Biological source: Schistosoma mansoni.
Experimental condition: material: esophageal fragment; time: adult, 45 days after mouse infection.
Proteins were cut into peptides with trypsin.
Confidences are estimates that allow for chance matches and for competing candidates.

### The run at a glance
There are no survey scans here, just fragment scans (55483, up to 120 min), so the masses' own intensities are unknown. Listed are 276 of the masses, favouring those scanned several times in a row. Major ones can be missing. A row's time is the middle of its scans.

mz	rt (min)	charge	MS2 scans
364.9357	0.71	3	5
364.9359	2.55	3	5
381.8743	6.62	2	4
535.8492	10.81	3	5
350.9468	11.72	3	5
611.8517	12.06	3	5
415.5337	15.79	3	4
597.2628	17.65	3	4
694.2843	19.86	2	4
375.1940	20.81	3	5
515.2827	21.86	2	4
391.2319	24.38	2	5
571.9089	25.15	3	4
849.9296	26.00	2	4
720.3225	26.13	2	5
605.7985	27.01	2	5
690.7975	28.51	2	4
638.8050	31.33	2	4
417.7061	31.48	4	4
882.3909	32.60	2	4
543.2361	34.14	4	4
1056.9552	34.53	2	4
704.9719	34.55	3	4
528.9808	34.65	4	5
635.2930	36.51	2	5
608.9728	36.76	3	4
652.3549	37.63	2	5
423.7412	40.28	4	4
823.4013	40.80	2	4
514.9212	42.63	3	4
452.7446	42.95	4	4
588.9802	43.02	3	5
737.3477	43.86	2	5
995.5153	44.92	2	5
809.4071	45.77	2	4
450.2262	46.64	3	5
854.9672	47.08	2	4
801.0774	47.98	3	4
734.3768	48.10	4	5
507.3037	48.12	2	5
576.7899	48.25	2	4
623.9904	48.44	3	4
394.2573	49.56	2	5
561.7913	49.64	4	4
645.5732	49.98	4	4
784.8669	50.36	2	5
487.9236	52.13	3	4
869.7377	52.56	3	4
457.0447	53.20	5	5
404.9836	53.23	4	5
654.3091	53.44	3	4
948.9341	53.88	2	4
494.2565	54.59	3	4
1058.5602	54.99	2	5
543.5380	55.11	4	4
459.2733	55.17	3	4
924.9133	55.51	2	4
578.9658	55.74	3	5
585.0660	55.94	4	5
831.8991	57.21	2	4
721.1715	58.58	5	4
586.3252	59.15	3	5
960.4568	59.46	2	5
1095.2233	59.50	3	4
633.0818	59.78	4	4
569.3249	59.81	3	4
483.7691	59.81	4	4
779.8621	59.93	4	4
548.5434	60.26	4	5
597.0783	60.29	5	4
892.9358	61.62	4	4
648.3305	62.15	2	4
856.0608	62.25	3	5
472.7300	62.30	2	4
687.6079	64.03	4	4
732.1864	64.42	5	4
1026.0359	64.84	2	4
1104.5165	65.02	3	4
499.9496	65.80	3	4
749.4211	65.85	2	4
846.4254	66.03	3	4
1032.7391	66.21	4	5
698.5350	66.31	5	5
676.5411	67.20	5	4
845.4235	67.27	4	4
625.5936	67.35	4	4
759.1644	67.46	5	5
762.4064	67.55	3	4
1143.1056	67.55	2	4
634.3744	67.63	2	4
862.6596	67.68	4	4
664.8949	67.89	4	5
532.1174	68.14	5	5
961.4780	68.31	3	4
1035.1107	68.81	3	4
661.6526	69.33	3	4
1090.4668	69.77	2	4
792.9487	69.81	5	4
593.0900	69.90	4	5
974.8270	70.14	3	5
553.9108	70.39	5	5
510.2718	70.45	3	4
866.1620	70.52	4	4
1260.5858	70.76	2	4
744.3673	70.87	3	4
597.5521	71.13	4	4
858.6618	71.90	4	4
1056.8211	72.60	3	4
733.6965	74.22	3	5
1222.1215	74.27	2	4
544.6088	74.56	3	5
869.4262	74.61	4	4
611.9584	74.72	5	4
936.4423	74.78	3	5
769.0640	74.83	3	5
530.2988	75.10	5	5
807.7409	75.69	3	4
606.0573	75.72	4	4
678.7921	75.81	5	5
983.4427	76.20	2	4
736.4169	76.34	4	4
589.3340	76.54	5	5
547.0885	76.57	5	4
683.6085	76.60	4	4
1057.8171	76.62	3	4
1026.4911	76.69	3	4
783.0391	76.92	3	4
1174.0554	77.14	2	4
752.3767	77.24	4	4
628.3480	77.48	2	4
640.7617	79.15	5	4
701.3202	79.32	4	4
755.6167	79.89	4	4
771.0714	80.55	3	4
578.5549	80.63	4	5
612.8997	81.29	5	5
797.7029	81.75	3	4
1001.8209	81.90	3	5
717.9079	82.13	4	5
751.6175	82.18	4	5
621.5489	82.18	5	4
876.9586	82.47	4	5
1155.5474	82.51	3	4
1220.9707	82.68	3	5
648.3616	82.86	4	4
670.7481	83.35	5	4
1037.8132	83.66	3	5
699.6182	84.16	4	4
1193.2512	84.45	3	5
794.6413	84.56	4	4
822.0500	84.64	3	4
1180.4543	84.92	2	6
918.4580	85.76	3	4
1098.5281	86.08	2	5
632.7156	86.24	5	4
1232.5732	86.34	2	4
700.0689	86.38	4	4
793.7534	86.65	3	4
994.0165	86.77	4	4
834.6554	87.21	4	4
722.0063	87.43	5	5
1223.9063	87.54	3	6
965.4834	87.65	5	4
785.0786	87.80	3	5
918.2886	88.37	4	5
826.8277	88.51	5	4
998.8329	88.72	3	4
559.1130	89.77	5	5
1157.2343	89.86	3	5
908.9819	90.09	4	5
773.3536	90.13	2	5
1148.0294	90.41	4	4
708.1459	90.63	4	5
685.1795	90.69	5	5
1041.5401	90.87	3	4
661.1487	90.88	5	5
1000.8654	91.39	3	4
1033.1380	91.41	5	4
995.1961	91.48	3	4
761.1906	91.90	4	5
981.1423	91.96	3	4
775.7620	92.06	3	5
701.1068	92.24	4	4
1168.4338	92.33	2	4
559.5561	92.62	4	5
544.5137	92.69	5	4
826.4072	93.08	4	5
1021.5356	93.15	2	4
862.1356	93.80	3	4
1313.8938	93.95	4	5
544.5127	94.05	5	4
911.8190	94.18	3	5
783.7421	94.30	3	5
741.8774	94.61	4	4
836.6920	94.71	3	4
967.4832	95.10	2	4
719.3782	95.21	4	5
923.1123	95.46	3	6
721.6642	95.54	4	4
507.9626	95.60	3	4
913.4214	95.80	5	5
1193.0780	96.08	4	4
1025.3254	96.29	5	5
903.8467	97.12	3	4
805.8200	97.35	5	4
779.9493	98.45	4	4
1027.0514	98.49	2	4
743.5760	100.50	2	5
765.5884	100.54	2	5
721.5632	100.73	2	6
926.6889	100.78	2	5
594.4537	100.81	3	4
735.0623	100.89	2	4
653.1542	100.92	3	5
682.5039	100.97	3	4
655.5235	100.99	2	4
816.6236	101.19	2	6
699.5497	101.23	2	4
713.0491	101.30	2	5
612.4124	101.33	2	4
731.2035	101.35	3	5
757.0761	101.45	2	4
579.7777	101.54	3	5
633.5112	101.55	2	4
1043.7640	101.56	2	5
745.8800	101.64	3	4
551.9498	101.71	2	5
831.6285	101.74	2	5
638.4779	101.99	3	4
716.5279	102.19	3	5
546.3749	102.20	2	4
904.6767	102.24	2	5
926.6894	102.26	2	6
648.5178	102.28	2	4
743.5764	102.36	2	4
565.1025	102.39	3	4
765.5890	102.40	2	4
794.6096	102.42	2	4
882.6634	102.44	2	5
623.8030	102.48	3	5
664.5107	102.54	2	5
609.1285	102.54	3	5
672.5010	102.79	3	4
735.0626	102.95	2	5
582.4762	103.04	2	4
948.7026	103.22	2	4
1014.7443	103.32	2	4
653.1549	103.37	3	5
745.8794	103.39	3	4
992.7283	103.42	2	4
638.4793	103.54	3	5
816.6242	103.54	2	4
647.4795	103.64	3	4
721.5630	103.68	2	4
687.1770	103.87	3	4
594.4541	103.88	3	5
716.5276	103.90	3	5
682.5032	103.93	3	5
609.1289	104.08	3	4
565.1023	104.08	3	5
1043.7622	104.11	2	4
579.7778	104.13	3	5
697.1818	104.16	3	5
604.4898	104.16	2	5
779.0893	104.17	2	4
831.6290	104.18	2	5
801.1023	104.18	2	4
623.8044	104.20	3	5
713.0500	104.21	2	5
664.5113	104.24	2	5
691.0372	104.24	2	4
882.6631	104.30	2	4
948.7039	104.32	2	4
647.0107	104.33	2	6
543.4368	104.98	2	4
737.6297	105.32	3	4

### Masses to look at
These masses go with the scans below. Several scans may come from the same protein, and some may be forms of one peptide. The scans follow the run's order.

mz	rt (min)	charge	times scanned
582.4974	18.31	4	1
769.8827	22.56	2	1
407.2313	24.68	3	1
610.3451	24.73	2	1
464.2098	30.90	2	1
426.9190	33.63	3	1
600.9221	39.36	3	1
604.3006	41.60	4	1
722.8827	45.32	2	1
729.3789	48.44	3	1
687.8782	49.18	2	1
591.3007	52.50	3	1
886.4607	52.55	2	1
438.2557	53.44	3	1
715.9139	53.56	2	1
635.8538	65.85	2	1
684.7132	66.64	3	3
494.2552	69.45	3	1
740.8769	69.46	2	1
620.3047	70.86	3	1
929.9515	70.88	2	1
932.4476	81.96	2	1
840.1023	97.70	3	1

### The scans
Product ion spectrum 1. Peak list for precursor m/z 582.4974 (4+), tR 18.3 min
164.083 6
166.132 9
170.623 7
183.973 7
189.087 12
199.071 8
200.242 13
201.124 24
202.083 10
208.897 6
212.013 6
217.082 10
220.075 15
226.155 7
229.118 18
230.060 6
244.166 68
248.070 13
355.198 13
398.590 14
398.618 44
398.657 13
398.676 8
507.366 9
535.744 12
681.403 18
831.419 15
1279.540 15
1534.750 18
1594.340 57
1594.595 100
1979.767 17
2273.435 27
Best match: C[Carbamidomethyl]SESNYAVHSNSC[Carbamidomethyl]SNKEEPK
Reliability: low, 60%
Matched peaks:
- y2, 244.17
- y7, 831.42
- y11, 1279.54
- b2, 248.07
- y2-18, 226.16
- y3-18, 355.20
- b2-18, 230.06
- a2, 220.08

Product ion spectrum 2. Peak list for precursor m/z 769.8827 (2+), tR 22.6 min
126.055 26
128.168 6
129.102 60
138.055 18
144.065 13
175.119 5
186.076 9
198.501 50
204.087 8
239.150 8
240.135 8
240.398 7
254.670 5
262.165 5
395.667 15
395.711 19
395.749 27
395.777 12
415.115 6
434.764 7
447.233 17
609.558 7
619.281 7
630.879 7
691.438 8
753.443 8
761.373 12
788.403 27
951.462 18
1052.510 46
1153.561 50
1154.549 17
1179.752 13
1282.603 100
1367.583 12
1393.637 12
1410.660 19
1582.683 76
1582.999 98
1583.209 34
Best match: KQETTYNNIANSR
Reliability: very high, 99%
Matched peaks:
- y1, 175.12
- y4, 447.23
- y7, 788.40
- y8, 951.46
- y9, 1052.51
- y10, 1153.56
- y11, 1282.60
- y12, 1410.66
- y12-17, 1393.64
- b2-18, 239.15
- b2-17, 240.14
- p-17^2, 761.37

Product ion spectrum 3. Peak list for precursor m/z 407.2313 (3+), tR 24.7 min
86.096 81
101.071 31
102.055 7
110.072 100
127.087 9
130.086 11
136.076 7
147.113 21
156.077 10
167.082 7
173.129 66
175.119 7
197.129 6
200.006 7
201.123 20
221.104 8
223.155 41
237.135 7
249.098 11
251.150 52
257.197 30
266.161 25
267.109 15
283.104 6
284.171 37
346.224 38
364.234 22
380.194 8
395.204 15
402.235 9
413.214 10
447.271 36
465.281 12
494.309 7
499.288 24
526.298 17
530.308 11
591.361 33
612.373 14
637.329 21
Best match: HIITTQIEHK
Reliability: very high, 99%
Matched peaks:
- y1, 147.11
- y2, 284.17
- y3, 413.21
- y4, 526.30
- b2, 251.15
- b3, 364.23
- b4, 465.28
- y1-17, 130.09
- y2-18, 266.16
- y3-18, 395.20
- y5-17, 637.33
- b3-18, 346.22
- b4-18, 447.27
- a2, 223.16
- EH-18 internal, 249.10
- EH internal, 267.11
- IEH internal, 380.19
- imm(L/I), 86.10
- imm(Q), 101.07
- imm(E), 102.06
- imm(H), 110.07

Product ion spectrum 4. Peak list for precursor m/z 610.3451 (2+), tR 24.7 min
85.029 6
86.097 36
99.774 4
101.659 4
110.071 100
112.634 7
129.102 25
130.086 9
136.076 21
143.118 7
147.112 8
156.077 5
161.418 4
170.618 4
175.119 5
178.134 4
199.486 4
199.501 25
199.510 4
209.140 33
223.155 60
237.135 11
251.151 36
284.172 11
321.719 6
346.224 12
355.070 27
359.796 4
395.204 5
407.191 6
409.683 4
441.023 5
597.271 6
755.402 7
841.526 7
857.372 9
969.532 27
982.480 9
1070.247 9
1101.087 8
Same neutral mass as scan 3, at another charge and at about the same time. Recurring here: scan 3's b2, y1 and y2.
Best match: HIITTQIEHK
Reliability: high, 90%
Matched peaks:
- y1, 147.11
- y2, 284.17
- y6, 755.40
- y8, 969.53
- b2, 251.15
- y1-18, 129.10
- y1-17, 130.09
- y3-18, 395.20
- b3-18, 346.22
- a2, 223.16
- imm(L/I), 86.10
- imm(H), 110.07

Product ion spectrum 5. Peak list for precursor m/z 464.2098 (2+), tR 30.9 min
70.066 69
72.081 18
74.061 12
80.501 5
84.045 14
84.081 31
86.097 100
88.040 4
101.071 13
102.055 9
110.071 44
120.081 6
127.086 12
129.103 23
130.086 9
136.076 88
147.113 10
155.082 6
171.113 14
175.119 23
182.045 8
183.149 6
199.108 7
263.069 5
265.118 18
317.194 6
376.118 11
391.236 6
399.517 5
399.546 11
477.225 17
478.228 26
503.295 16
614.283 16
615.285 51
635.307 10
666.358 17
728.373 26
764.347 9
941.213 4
Best match: YEEDMIK
Reliability: high, 95%
Matched peaks:
- y1, 147.11
- y3, 391.24
- y5, 635.31
- y6, 764.35
- y1-18, 129.10
- y1-17, 130.09
- a2, 265.12
- EDM internal, 376.12
- imm(E-18), 84.05
- imm(K-17), 84.08
- imm(L/I), 86.10
- imm(D), 88.04
- imm(E), 102.06
- imm(Y), 136.08

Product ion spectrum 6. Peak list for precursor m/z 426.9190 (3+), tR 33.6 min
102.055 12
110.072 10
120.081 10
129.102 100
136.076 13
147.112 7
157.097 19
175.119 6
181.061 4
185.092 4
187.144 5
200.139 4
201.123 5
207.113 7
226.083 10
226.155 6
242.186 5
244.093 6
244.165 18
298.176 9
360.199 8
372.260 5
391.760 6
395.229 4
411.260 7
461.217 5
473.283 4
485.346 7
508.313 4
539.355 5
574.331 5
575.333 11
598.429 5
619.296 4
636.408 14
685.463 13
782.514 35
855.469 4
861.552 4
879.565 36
Best match: GVENPPSILKPK
Reliability: very high, 99%
Matched peaks:
- y1, 147.11
- y2, 244.17
- y3, 372.26
- y4, 485.35
- y5, 598.43
- y6, 685.46
- y7, 782.51
- y7^2, 391.76
- y8, 879.57
- b2, 157.10
- y2-18, 226.16
- y8-18, 861.55
- a2, 129.10
- PS internal, 185.09
- SI internal, 201.12
- EN-18 internal, 226.08
- LK internal, 242.19
- EN internal, 244.09
- PSI internal, 298.18
- PPSI internal, 395.23
- PSIL internal, 411.26
- PPSIL internal, 508.31
- PSILK internal, 539.36
- PPSILK internal, 636.41
- imm(E), 102.06

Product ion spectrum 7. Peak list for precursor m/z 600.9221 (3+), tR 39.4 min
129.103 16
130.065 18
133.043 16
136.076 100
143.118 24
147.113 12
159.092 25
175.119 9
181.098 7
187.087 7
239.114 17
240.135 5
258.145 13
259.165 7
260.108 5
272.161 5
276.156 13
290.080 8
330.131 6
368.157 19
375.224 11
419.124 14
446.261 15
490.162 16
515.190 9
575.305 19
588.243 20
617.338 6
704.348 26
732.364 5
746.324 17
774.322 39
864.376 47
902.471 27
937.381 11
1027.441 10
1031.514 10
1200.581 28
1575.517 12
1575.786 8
Best match: THEYGWYC[Carbamidomethyl]EEAVEK
Reliability: very high, 99%
Matched peaks:
- y1, 147.11
- y2, 276.16
- y3, 375.22
- y4, 446.26
- y5, 575.31
- y6, 704.35
- y7, 864.38
- y8, 1027.44
- b2, 239.11
- b3, 368.16
- b5, 588.24
- b6, 774.32
- b7, 937.38
- y1-18, 129.10
- y2-18, 258.15
- a6, 746.32
- C[Carbamidomethyl]E internal, 290.08
- EEA internal, 330.13
- C[Carbamidomethyl]EE internal, 419.12
- C[Carbamidomethyl]EEA internal, 490.16
- imm(C(cam)), 133.04
- imm(Y), 136.08
- imm(W), 159.09

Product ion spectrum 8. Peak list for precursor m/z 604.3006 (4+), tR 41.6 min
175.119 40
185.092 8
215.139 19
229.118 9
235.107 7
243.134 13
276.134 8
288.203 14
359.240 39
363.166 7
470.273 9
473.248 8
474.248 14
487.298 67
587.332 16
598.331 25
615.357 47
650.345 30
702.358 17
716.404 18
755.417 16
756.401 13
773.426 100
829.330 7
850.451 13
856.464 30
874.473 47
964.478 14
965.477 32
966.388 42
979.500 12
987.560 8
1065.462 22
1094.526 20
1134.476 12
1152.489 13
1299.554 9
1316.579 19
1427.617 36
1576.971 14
Best match: SPEDDREHVSFQLTGTQQAIR
Reliability: very high, 99%
Matched peaks:
- y1, 175.12
- y2, 288.20
- y3, 359.24
- y4, 487.30
- y5, 615.36
- y6, 716.40
- y7, 773.43
- y8, 874.47
- y9, 987.56
- b2, 185.09
- b7, 829.33
- b8, 966.39
- b9, 1065.46
- b10, 1152.49
- b11, 1299.55
- b12, 1427.62
- y4-17, 470.27
- y5-17, 598.33
- y7-18, 755.42
- y7-17, 756.40
- y8-18, 856.46
- b10-18, 1134.48
- LT internal, 215.14
- SF internal, 235.11
- FQ internal, 276.13
- SFQ internal, 363.17

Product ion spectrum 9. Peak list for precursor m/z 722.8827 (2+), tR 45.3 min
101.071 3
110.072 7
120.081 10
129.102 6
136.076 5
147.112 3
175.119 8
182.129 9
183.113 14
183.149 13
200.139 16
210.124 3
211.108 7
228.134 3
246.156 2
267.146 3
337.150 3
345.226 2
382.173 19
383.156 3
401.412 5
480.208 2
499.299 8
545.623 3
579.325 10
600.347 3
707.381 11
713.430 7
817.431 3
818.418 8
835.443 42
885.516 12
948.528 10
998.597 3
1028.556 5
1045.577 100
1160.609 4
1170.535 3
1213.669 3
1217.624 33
Best match: AC[Carbamidomethyl]SQLTAITPGIGR
Reliability: high, 90%
Matched peaks:
- y1, 175.12
- y3, 345.23
- y5, 499.30
- y6, 600.35
- y7, 713.43
- y9, 885.52
- y10, 998.60
- imm(Q), 101.07

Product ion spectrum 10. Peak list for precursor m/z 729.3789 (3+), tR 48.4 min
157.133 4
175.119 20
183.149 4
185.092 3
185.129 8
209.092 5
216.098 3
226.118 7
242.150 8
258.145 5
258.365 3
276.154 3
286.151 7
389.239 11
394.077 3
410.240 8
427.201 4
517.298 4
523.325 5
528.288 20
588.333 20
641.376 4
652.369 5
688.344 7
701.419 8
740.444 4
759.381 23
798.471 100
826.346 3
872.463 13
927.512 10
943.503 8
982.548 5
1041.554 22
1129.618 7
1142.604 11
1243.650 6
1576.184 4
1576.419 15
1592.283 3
Best match: not identified

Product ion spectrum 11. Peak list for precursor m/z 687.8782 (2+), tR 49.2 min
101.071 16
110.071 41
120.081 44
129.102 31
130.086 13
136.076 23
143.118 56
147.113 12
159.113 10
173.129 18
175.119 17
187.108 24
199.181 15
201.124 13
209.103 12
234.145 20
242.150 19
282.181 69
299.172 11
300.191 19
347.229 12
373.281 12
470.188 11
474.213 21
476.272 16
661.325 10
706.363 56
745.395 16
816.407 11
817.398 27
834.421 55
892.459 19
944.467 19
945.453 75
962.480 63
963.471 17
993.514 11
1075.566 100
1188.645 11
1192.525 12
Best match: VSILQQTEELSK
Reliability: very high, 99%
Matched peaks:
- y1, 147.11
- y2, 234.15
- y3, 347.23
- y4, 476.27
- y6, 706.36
- y7, 834.42
- y8, 962.48
- y9, 1075.57
- y10, 1188.65
- b2, 187.11
- b3, 300.19
- y1-18, 129.10
- y1-17, 130.09
- y7-18, 816.41
- y7-17, 817.40
- y8-18, 944.47
- y8-17, 945.45
- b3-18, 282.18
- a2, 159.11
- SI-28 internal, 173.13
- SI internal, 201.12
- LQ internal, 242.15
- imm(Q), 101.07

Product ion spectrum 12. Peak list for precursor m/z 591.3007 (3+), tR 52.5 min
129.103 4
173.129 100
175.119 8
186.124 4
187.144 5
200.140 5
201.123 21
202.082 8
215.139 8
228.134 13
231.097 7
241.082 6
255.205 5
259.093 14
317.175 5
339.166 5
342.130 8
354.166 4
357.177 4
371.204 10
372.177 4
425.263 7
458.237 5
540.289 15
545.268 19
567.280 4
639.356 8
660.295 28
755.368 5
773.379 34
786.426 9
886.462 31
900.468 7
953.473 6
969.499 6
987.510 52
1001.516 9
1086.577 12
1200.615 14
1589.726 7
Best match: SLEELNVTLLDSSHSK
Reliability: high, 90%
Matched peaks:
- y3, 371.20
- y4, 458.24
- y5, 545.27
- y6, 660.30
- y7, 773.38
- y9, 987.51
- y10, 1086.58
- y11, 1200.62
- b2, 201.12
- y1-18, 129.10
- y7-18, 755.37
- y9-18, 969.50
- a2, 173.13
- p^2, 886.46
- TL-28 internal, 187.14
- LN-28 internal, 200.14
- TL internal, 215.14
- LN internal, 228.13
- EE-28 internal, 231.10
- EE-18 internal, 241.08
- EE internal, 259.09
- ELN-18 internal, 339.17
- LEE-18 internal, 354.17
- ELN internal, 357.18
- LEE internal, 372.18

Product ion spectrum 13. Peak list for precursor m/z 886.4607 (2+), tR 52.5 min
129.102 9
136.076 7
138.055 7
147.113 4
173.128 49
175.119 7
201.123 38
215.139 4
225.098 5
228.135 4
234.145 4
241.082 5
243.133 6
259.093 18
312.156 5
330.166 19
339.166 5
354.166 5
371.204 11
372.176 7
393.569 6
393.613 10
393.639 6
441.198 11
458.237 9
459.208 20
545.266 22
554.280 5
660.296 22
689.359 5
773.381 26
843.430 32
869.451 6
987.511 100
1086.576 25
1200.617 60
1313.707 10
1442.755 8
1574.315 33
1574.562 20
Same neutral mass as scan 12, in a different charge state and at about the same time. The peaks in common include scan 12's y3, y4, y5, y6, y7, y9, y10 and y11.
Best match: SLEELNVTLLDSSHSK
Reliability: very high, 99%
Matched peaks:
- y1, 147.11
- y2, 234.15
- y3, 371.20
- y4, 458.24
- y5, 545.27
- y6, 660.30
- y7, 773.38
- y9, 987.51
- y10, 1086.58
- y11, 1200.62
- y12, 1313.71
- y13, 1442.76
- b2, 201.12
- b3, 330.17
- b4, 459.21
- y1-18, 129.10
- b3-18, 312.16
- b4-18, 441.20
- b5-18, 554.28
- a2, 173.13
- TL internal, 215.14
- SH internal, 225.10
- LN internal, 228.14
- EE-18 internal, 241.08
- LE internal, 243.13
- EE internal, 259.09
- LEE-18 internal, 354.17
- LEE internal, 372.18

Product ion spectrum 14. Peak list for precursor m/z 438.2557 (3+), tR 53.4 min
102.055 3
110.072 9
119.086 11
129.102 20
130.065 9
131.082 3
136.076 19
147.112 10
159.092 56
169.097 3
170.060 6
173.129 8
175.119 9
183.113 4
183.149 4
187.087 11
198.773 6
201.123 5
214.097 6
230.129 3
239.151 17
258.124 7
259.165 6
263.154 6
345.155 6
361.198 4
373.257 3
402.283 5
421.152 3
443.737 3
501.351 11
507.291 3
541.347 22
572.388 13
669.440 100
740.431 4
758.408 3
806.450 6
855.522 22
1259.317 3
Best match: LSAWWPAVVRK
Reliability: very high, 99%
Matched peaks:
- y1, 147.11
- y3, 402.28
- y4, 501.35
- y5, 572.39
- y6, 669.44
- y7, 855.52
- b2, 201.12
- y1-18, 129.10
- b2-18, 183.11
- a2, 173.13
- PA internal, 169.10
- AW-28 internal, 230.13
- AW internal, 258.12
- SAW internal, 345.16
- imm(W), 159.09

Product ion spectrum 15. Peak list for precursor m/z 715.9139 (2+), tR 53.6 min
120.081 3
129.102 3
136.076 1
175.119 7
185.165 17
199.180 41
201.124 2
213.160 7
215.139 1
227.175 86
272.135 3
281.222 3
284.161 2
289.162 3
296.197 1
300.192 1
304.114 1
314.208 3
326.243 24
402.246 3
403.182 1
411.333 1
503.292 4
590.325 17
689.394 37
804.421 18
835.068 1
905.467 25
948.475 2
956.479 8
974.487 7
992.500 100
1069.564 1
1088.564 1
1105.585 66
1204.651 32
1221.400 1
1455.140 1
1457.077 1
Best match: LLVISTDVSTINR
Reliability: very high, 99%
Matched peaks:
- y1, 175.12
- y2, 289.16
- y3, 402.25
- y4, 503.29
- y5, 590.33
- y6, 689.39
- y7, 804.42
- y8, 905.47
- y9, 992.50
- y10, 1105.59
- y11, 1204.65
- b2, 227.18
- b3, 326.24
- y2-17, 272.14
- y9-18, 974.49
- y10-17, 1088.56
- a2, 199.18
- LV-28 internal, 185.17
- IS internal, 201.12
- LV internal, 213.16
- TI internal, 215.14
- VIS internal, 300.19
- STD internal, 304.11
- STDV internal, 403.18

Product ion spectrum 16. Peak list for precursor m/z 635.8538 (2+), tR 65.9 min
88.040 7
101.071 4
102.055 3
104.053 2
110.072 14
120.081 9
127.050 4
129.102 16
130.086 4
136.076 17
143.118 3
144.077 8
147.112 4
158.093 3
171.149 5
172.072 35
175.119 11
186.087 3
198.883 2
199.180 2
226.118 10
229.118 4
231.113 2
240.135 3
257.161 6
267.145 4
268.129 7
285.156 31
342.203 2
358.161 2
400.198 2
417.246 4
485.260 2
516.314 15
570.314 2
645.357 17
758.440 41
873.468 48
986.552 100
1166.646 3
Best match: NGILDLEVLER
Reliability: very high, 99%
Matched peaks:
- y1, 175.12
- y3, 417.25
- y4, 516.31
- y5, 645.36
- y6, 758.44
- y7, 873.47
- y8, 986.55
- b2, 172.07
- b3, 285.16
- y1-17, 158.09
- y10-17^2, 570.31
- b3-18, 267.15
- b3-17, 268.13
- a2, 144.08
- a3, 257.16
- LD internal, 229.12
- ILD internal, 342.20
- DLE internal, 358.16
- imm(D), 88.04
- imm(E), 102.06

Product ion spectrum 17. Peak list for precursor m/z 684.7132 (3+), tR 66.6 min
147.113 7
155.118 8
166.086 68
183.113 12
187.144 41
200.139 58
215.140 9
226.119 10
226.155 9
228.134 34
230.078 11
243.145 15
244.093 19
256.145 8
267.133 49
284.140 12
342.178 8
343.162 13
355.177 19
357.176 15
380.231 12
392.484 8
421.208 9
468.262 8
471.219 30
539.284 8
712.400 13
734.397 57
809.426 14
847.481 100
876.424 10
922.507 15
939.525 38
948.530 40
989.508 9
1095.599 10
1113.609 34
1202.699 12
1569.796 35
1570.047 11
Best match: none found

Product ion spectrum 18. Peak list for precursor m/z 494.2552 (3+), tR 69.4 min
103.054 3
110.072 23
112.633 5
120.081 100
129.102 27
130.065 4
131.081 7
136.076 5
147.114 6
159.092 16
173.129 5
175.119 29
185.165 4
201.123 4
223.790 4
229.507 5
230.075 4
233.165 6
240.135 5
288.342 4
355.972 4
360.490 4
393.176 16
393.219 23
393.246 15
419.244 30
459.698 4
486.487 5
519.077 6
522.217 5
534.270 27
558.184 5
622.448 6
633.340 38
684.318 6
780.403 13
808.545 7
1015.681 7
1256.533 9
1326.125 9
Best match: ASVIDNTFVDMLR
Reliability: high, 90%
Matched peaks:
- y1, 175.12
- y3, 419.24
- y4, 534.27
- y5, 633.34
- y6, 780.40
- b3-18, 240.14
- b7-17, 684.32
- a2, 131.08
- DN internal, 230.08
- imm(F), 120.08

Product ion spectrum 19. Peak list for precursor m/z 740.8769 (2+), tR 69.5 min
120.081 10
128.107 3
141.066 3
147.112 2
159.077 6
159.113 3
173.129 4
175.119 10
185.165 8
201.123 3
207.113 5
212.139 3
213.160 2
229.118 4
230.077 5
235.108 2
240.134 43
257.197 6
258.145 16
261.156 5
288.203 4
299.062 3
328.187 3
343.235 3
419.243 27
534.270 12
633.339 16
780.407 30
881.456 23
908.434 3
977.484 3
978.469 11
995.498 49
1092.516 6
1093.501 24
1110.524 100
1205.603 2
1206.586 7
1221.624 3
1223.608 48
The same neutral mass as scan 18, at another charge and at about the same time. Shared peaks include scan 18's y1, y3, y4, y5 and y6.
Best match: ASVIDNTFVDMLR
Reliability: very high, 99%
Matched peaks:
- y1, 175.12
- y2, 288.20
- y3, 419.24
- y4, 534.27
- y5, 633.34
- y6, 780.41
- y7, 881.46
- y8, 995.50
- y9, 1110.52
- y10, 1223.61
- b2, 159.08
- b3, 258.15
- y8-18, 977.48
- y8-17, 978.47
- y9-18, 1092.52
- y9-17, 1093.50
- y10-18, 1205.60
- y10-17, 1206.59
- b2-18, 141.07
- b3-18, 240.13
- VI-28 internal, 185.17
- ID-28 internal, 201.12
- VI internal, 213.16
- ID internal, 229.12
- DN internal, 230.08
- VID internal, 328.19
- imm(F), 120.08

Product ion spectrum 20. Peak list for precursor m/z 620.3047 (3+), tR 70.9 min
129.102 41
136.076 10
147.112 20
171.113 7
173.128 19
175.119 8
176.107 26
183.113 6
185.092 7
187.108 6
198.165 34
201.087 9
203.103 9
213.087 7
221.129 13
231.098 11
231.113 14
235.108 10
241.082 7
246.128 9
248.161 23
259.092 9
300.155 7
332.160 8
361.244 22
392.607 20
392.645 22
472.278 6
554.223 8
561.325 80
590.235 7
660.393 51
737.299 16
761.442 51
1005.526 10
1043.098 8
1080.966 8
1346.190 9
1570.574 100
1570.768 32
Best match: FTTEEEVDFTVAELTK
Reliability: high, 90%
Matched peaks:
- y1, 147.11
- y2, 248.16
- y3, 361.24
- y5, 561.33
- y6, 660.39
- y7, 761.44
- b6, 737.30
- y1-18, 129.10
- y4-18, 472.28
- y9-18, 1005.53
- b2-18, 231.11
- b3-18, 332.16
- a2, 221.13
- VA internal, 171.11
- TT-18 internal, 185.09
- AE internal, 201.09
- TT internal, 203.10
- TE-18 internal, 213.09
- TE internal, 231.10
- EE-18 internal, 241.08
- EE internal, 259.09
- VAE internal, 300.16

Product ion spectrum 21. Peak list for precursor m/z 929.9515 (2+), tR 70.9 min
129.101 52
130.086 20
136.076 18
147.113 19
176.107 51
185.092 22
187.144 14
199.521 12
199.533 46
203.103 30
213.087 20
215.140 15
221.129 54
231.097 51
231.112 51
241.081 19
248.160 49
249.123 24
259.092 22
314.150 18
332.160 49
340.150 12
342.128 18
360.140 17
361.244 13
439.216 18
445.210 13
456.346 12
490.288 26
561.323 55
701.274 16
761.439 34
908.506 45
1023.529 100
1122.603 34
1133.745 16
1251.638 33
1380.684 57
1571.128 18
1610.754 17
The same neutral mass as scan 20, at another charge and at about the same time. Recurring here: scan 20's y1, y2, y3, y5 and y7.
Best match: FTTEEEVDFTVAELTK
Reliability: very high, 99%
Matched peaks:
- y1, 147.11
- y2, 248.16
- y3, 361.24
- y4, 490.29
- y5, 561.32
- y7, 761.44
- y8, 908.51
- y9, 1023.53
- y10, 1122.60
- y11, 1251.64
- y12, 1380.68
- b2, 249.12
- y1-18, 129.10
- y1-17, 130.09
- b2-18, 231.11
- b3-18, 332.16
- a2, 221.13
- TT-18 internal, 185.09
- LT-28 internal, 187.14
- TT internal, 203.10
- TE-18 internal, 213.09
- LT internal, 215.14
- TE internal, 231.10
- EE-18 internal, 241.08
- EE internal, 259.09
- TEE-18 internal, 342.13
- TEE internal, 360.14

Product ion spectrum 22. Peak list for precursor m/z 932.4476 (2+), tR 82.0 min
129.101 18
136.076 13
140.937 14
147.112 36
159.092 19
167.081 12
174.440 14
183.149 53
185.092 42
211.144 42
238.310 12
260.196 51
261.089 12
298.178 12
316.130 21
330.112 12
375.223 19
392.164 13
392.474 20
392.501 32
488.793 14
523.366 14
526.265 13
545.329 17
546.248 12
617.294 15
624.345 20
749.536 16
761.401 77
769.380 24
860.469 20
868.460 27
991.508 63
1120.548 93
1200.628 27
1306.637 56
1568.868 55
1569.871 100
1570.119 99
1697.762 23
Best match: EMSPLWEMVSEGIDIK
Reliability: very high, 99%
Matched peaks:
- y1, 147.11
- y2, 260.20
- y3, 375.22
- y5, 545.33
- y7, 761.40
- y8, 860.47
- y9, 991.51
- y10, 1120.55
- y11, 1306.64
- b2, 261.09
- y1-18, 129.10
- b3-18, 330.11
- SPL internal, 298.18
- MSP internal, 316.13
- PLWE internal, 526.27
- imm(W), 159.09

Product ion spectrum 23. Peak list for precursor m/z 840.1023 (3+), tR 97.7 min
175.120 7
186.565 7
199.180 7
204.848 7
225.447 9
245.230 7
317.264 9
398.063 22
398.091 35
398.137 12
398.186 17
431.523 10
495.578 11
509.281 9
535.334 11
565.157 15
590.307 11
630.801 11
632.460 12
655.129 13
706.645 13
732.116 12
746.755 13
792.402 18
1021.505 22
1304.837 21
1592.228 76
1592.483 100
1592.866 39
Best match: unassigned

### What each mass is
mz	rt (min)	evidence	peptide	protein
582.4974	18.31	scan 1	C[Carbamidomethyl]SESNYAVHSNSC[Carbamidomethyl]SNKEEPK (uncertain)	Fragile X related 1, frx1 (G4VBN1), if the peptide is right
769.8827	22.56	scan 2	KQETTYNNIANSR	Fragile X related 1, frx1 (G4VBN1)
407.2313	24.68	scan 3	HIITTQIEHK	cysteine desulfurase (G4LZ70)
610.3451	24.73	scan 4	HIITTQIEHK	cysteine desulfurase (G4LZ70)
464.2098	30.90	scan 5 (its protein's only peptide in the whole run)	YEEDMIK	hmgb2 (rests on one peptide)
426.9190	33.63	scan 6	GVENPPSILKPK	Fragile X related 1, frx1 (G4VBN1)
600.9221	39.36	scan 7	THEYGWYC[Carbamidomethyl]EEAVEK	cysteine desulfurase (G4LZ70)
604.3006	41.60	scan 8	SPEDDREHVSFQLTGTQQAIR	Fragile X related 1, frx1 (G4VBN1)
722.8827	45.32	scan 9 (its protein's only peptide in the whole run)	AC[Carbamidomethyl]SQLTAITPGIGR	non-specific serine/threonine protein kinase (A0A5K4EKR4) (rests on one peptide)
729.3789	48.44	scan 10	no label	-
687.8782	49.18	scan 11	VSILQQTEELSK	Fragile X related 1, frx1 (G4VBN1)
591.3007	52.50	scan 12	SLEELNVTLLDSSHSK	Fragile X related 1, frx1 (G4VBN1)
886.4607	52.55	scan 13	SLEELNVTLLDSSHSK	Fragile X related 1, frx1 (G4VBN1)
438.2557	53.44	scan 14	LSAWWPAVVRK	Fragile X related 1, frx1 (G4VBN1)
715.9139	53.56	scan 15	LLVISTDVSTINR	Fragile X related 1, frx1 (G4VBN1)
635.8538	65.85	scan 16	NGILDLEVLER	cysteine desulfurase (G4LZ70)
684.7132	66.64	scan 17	no label	-
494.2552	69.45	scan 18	ASVIDNTFVDMLR	Fragile X related 1, frx1 (G4VBN1)
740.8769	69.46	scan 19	ASVIDNTFVDMLR	Fragile X related 1, frx1 (G4VBN1)
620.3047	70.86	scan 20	FTTEEEVDFTVAELTK	cysteine desulfurase (G4LZ70)
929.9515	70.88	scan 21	FTTEEEVDFTVAELTK	cysteine desulfurase (G4LZ70)
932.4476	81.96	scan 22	EMSPLWEMVSEGIDIK	cysteine desulfurase (G4LZ70)
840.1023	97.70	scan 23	no label	-

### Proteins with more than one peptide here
- Scans 2, 6, 8, 11, 12, 13, 14, 15, 18 and 19: 8 peptides of Fragile X related 1, frx1 (G4VBN1). These scans cover residues 29-44, 101-111, 237-262, 265-276, 391-411, 432-443 and 501-513 of its 598 residues. Scan 1 may belong here too.
- Scans 3, 4, 7, 16, 20, 21 and 22: 5 peptides of cysteine desulfurase (G4LZ70). These scans cover residues 79-92, 135-144, 168-178, 400-415 and 422-437 of its 444 residues.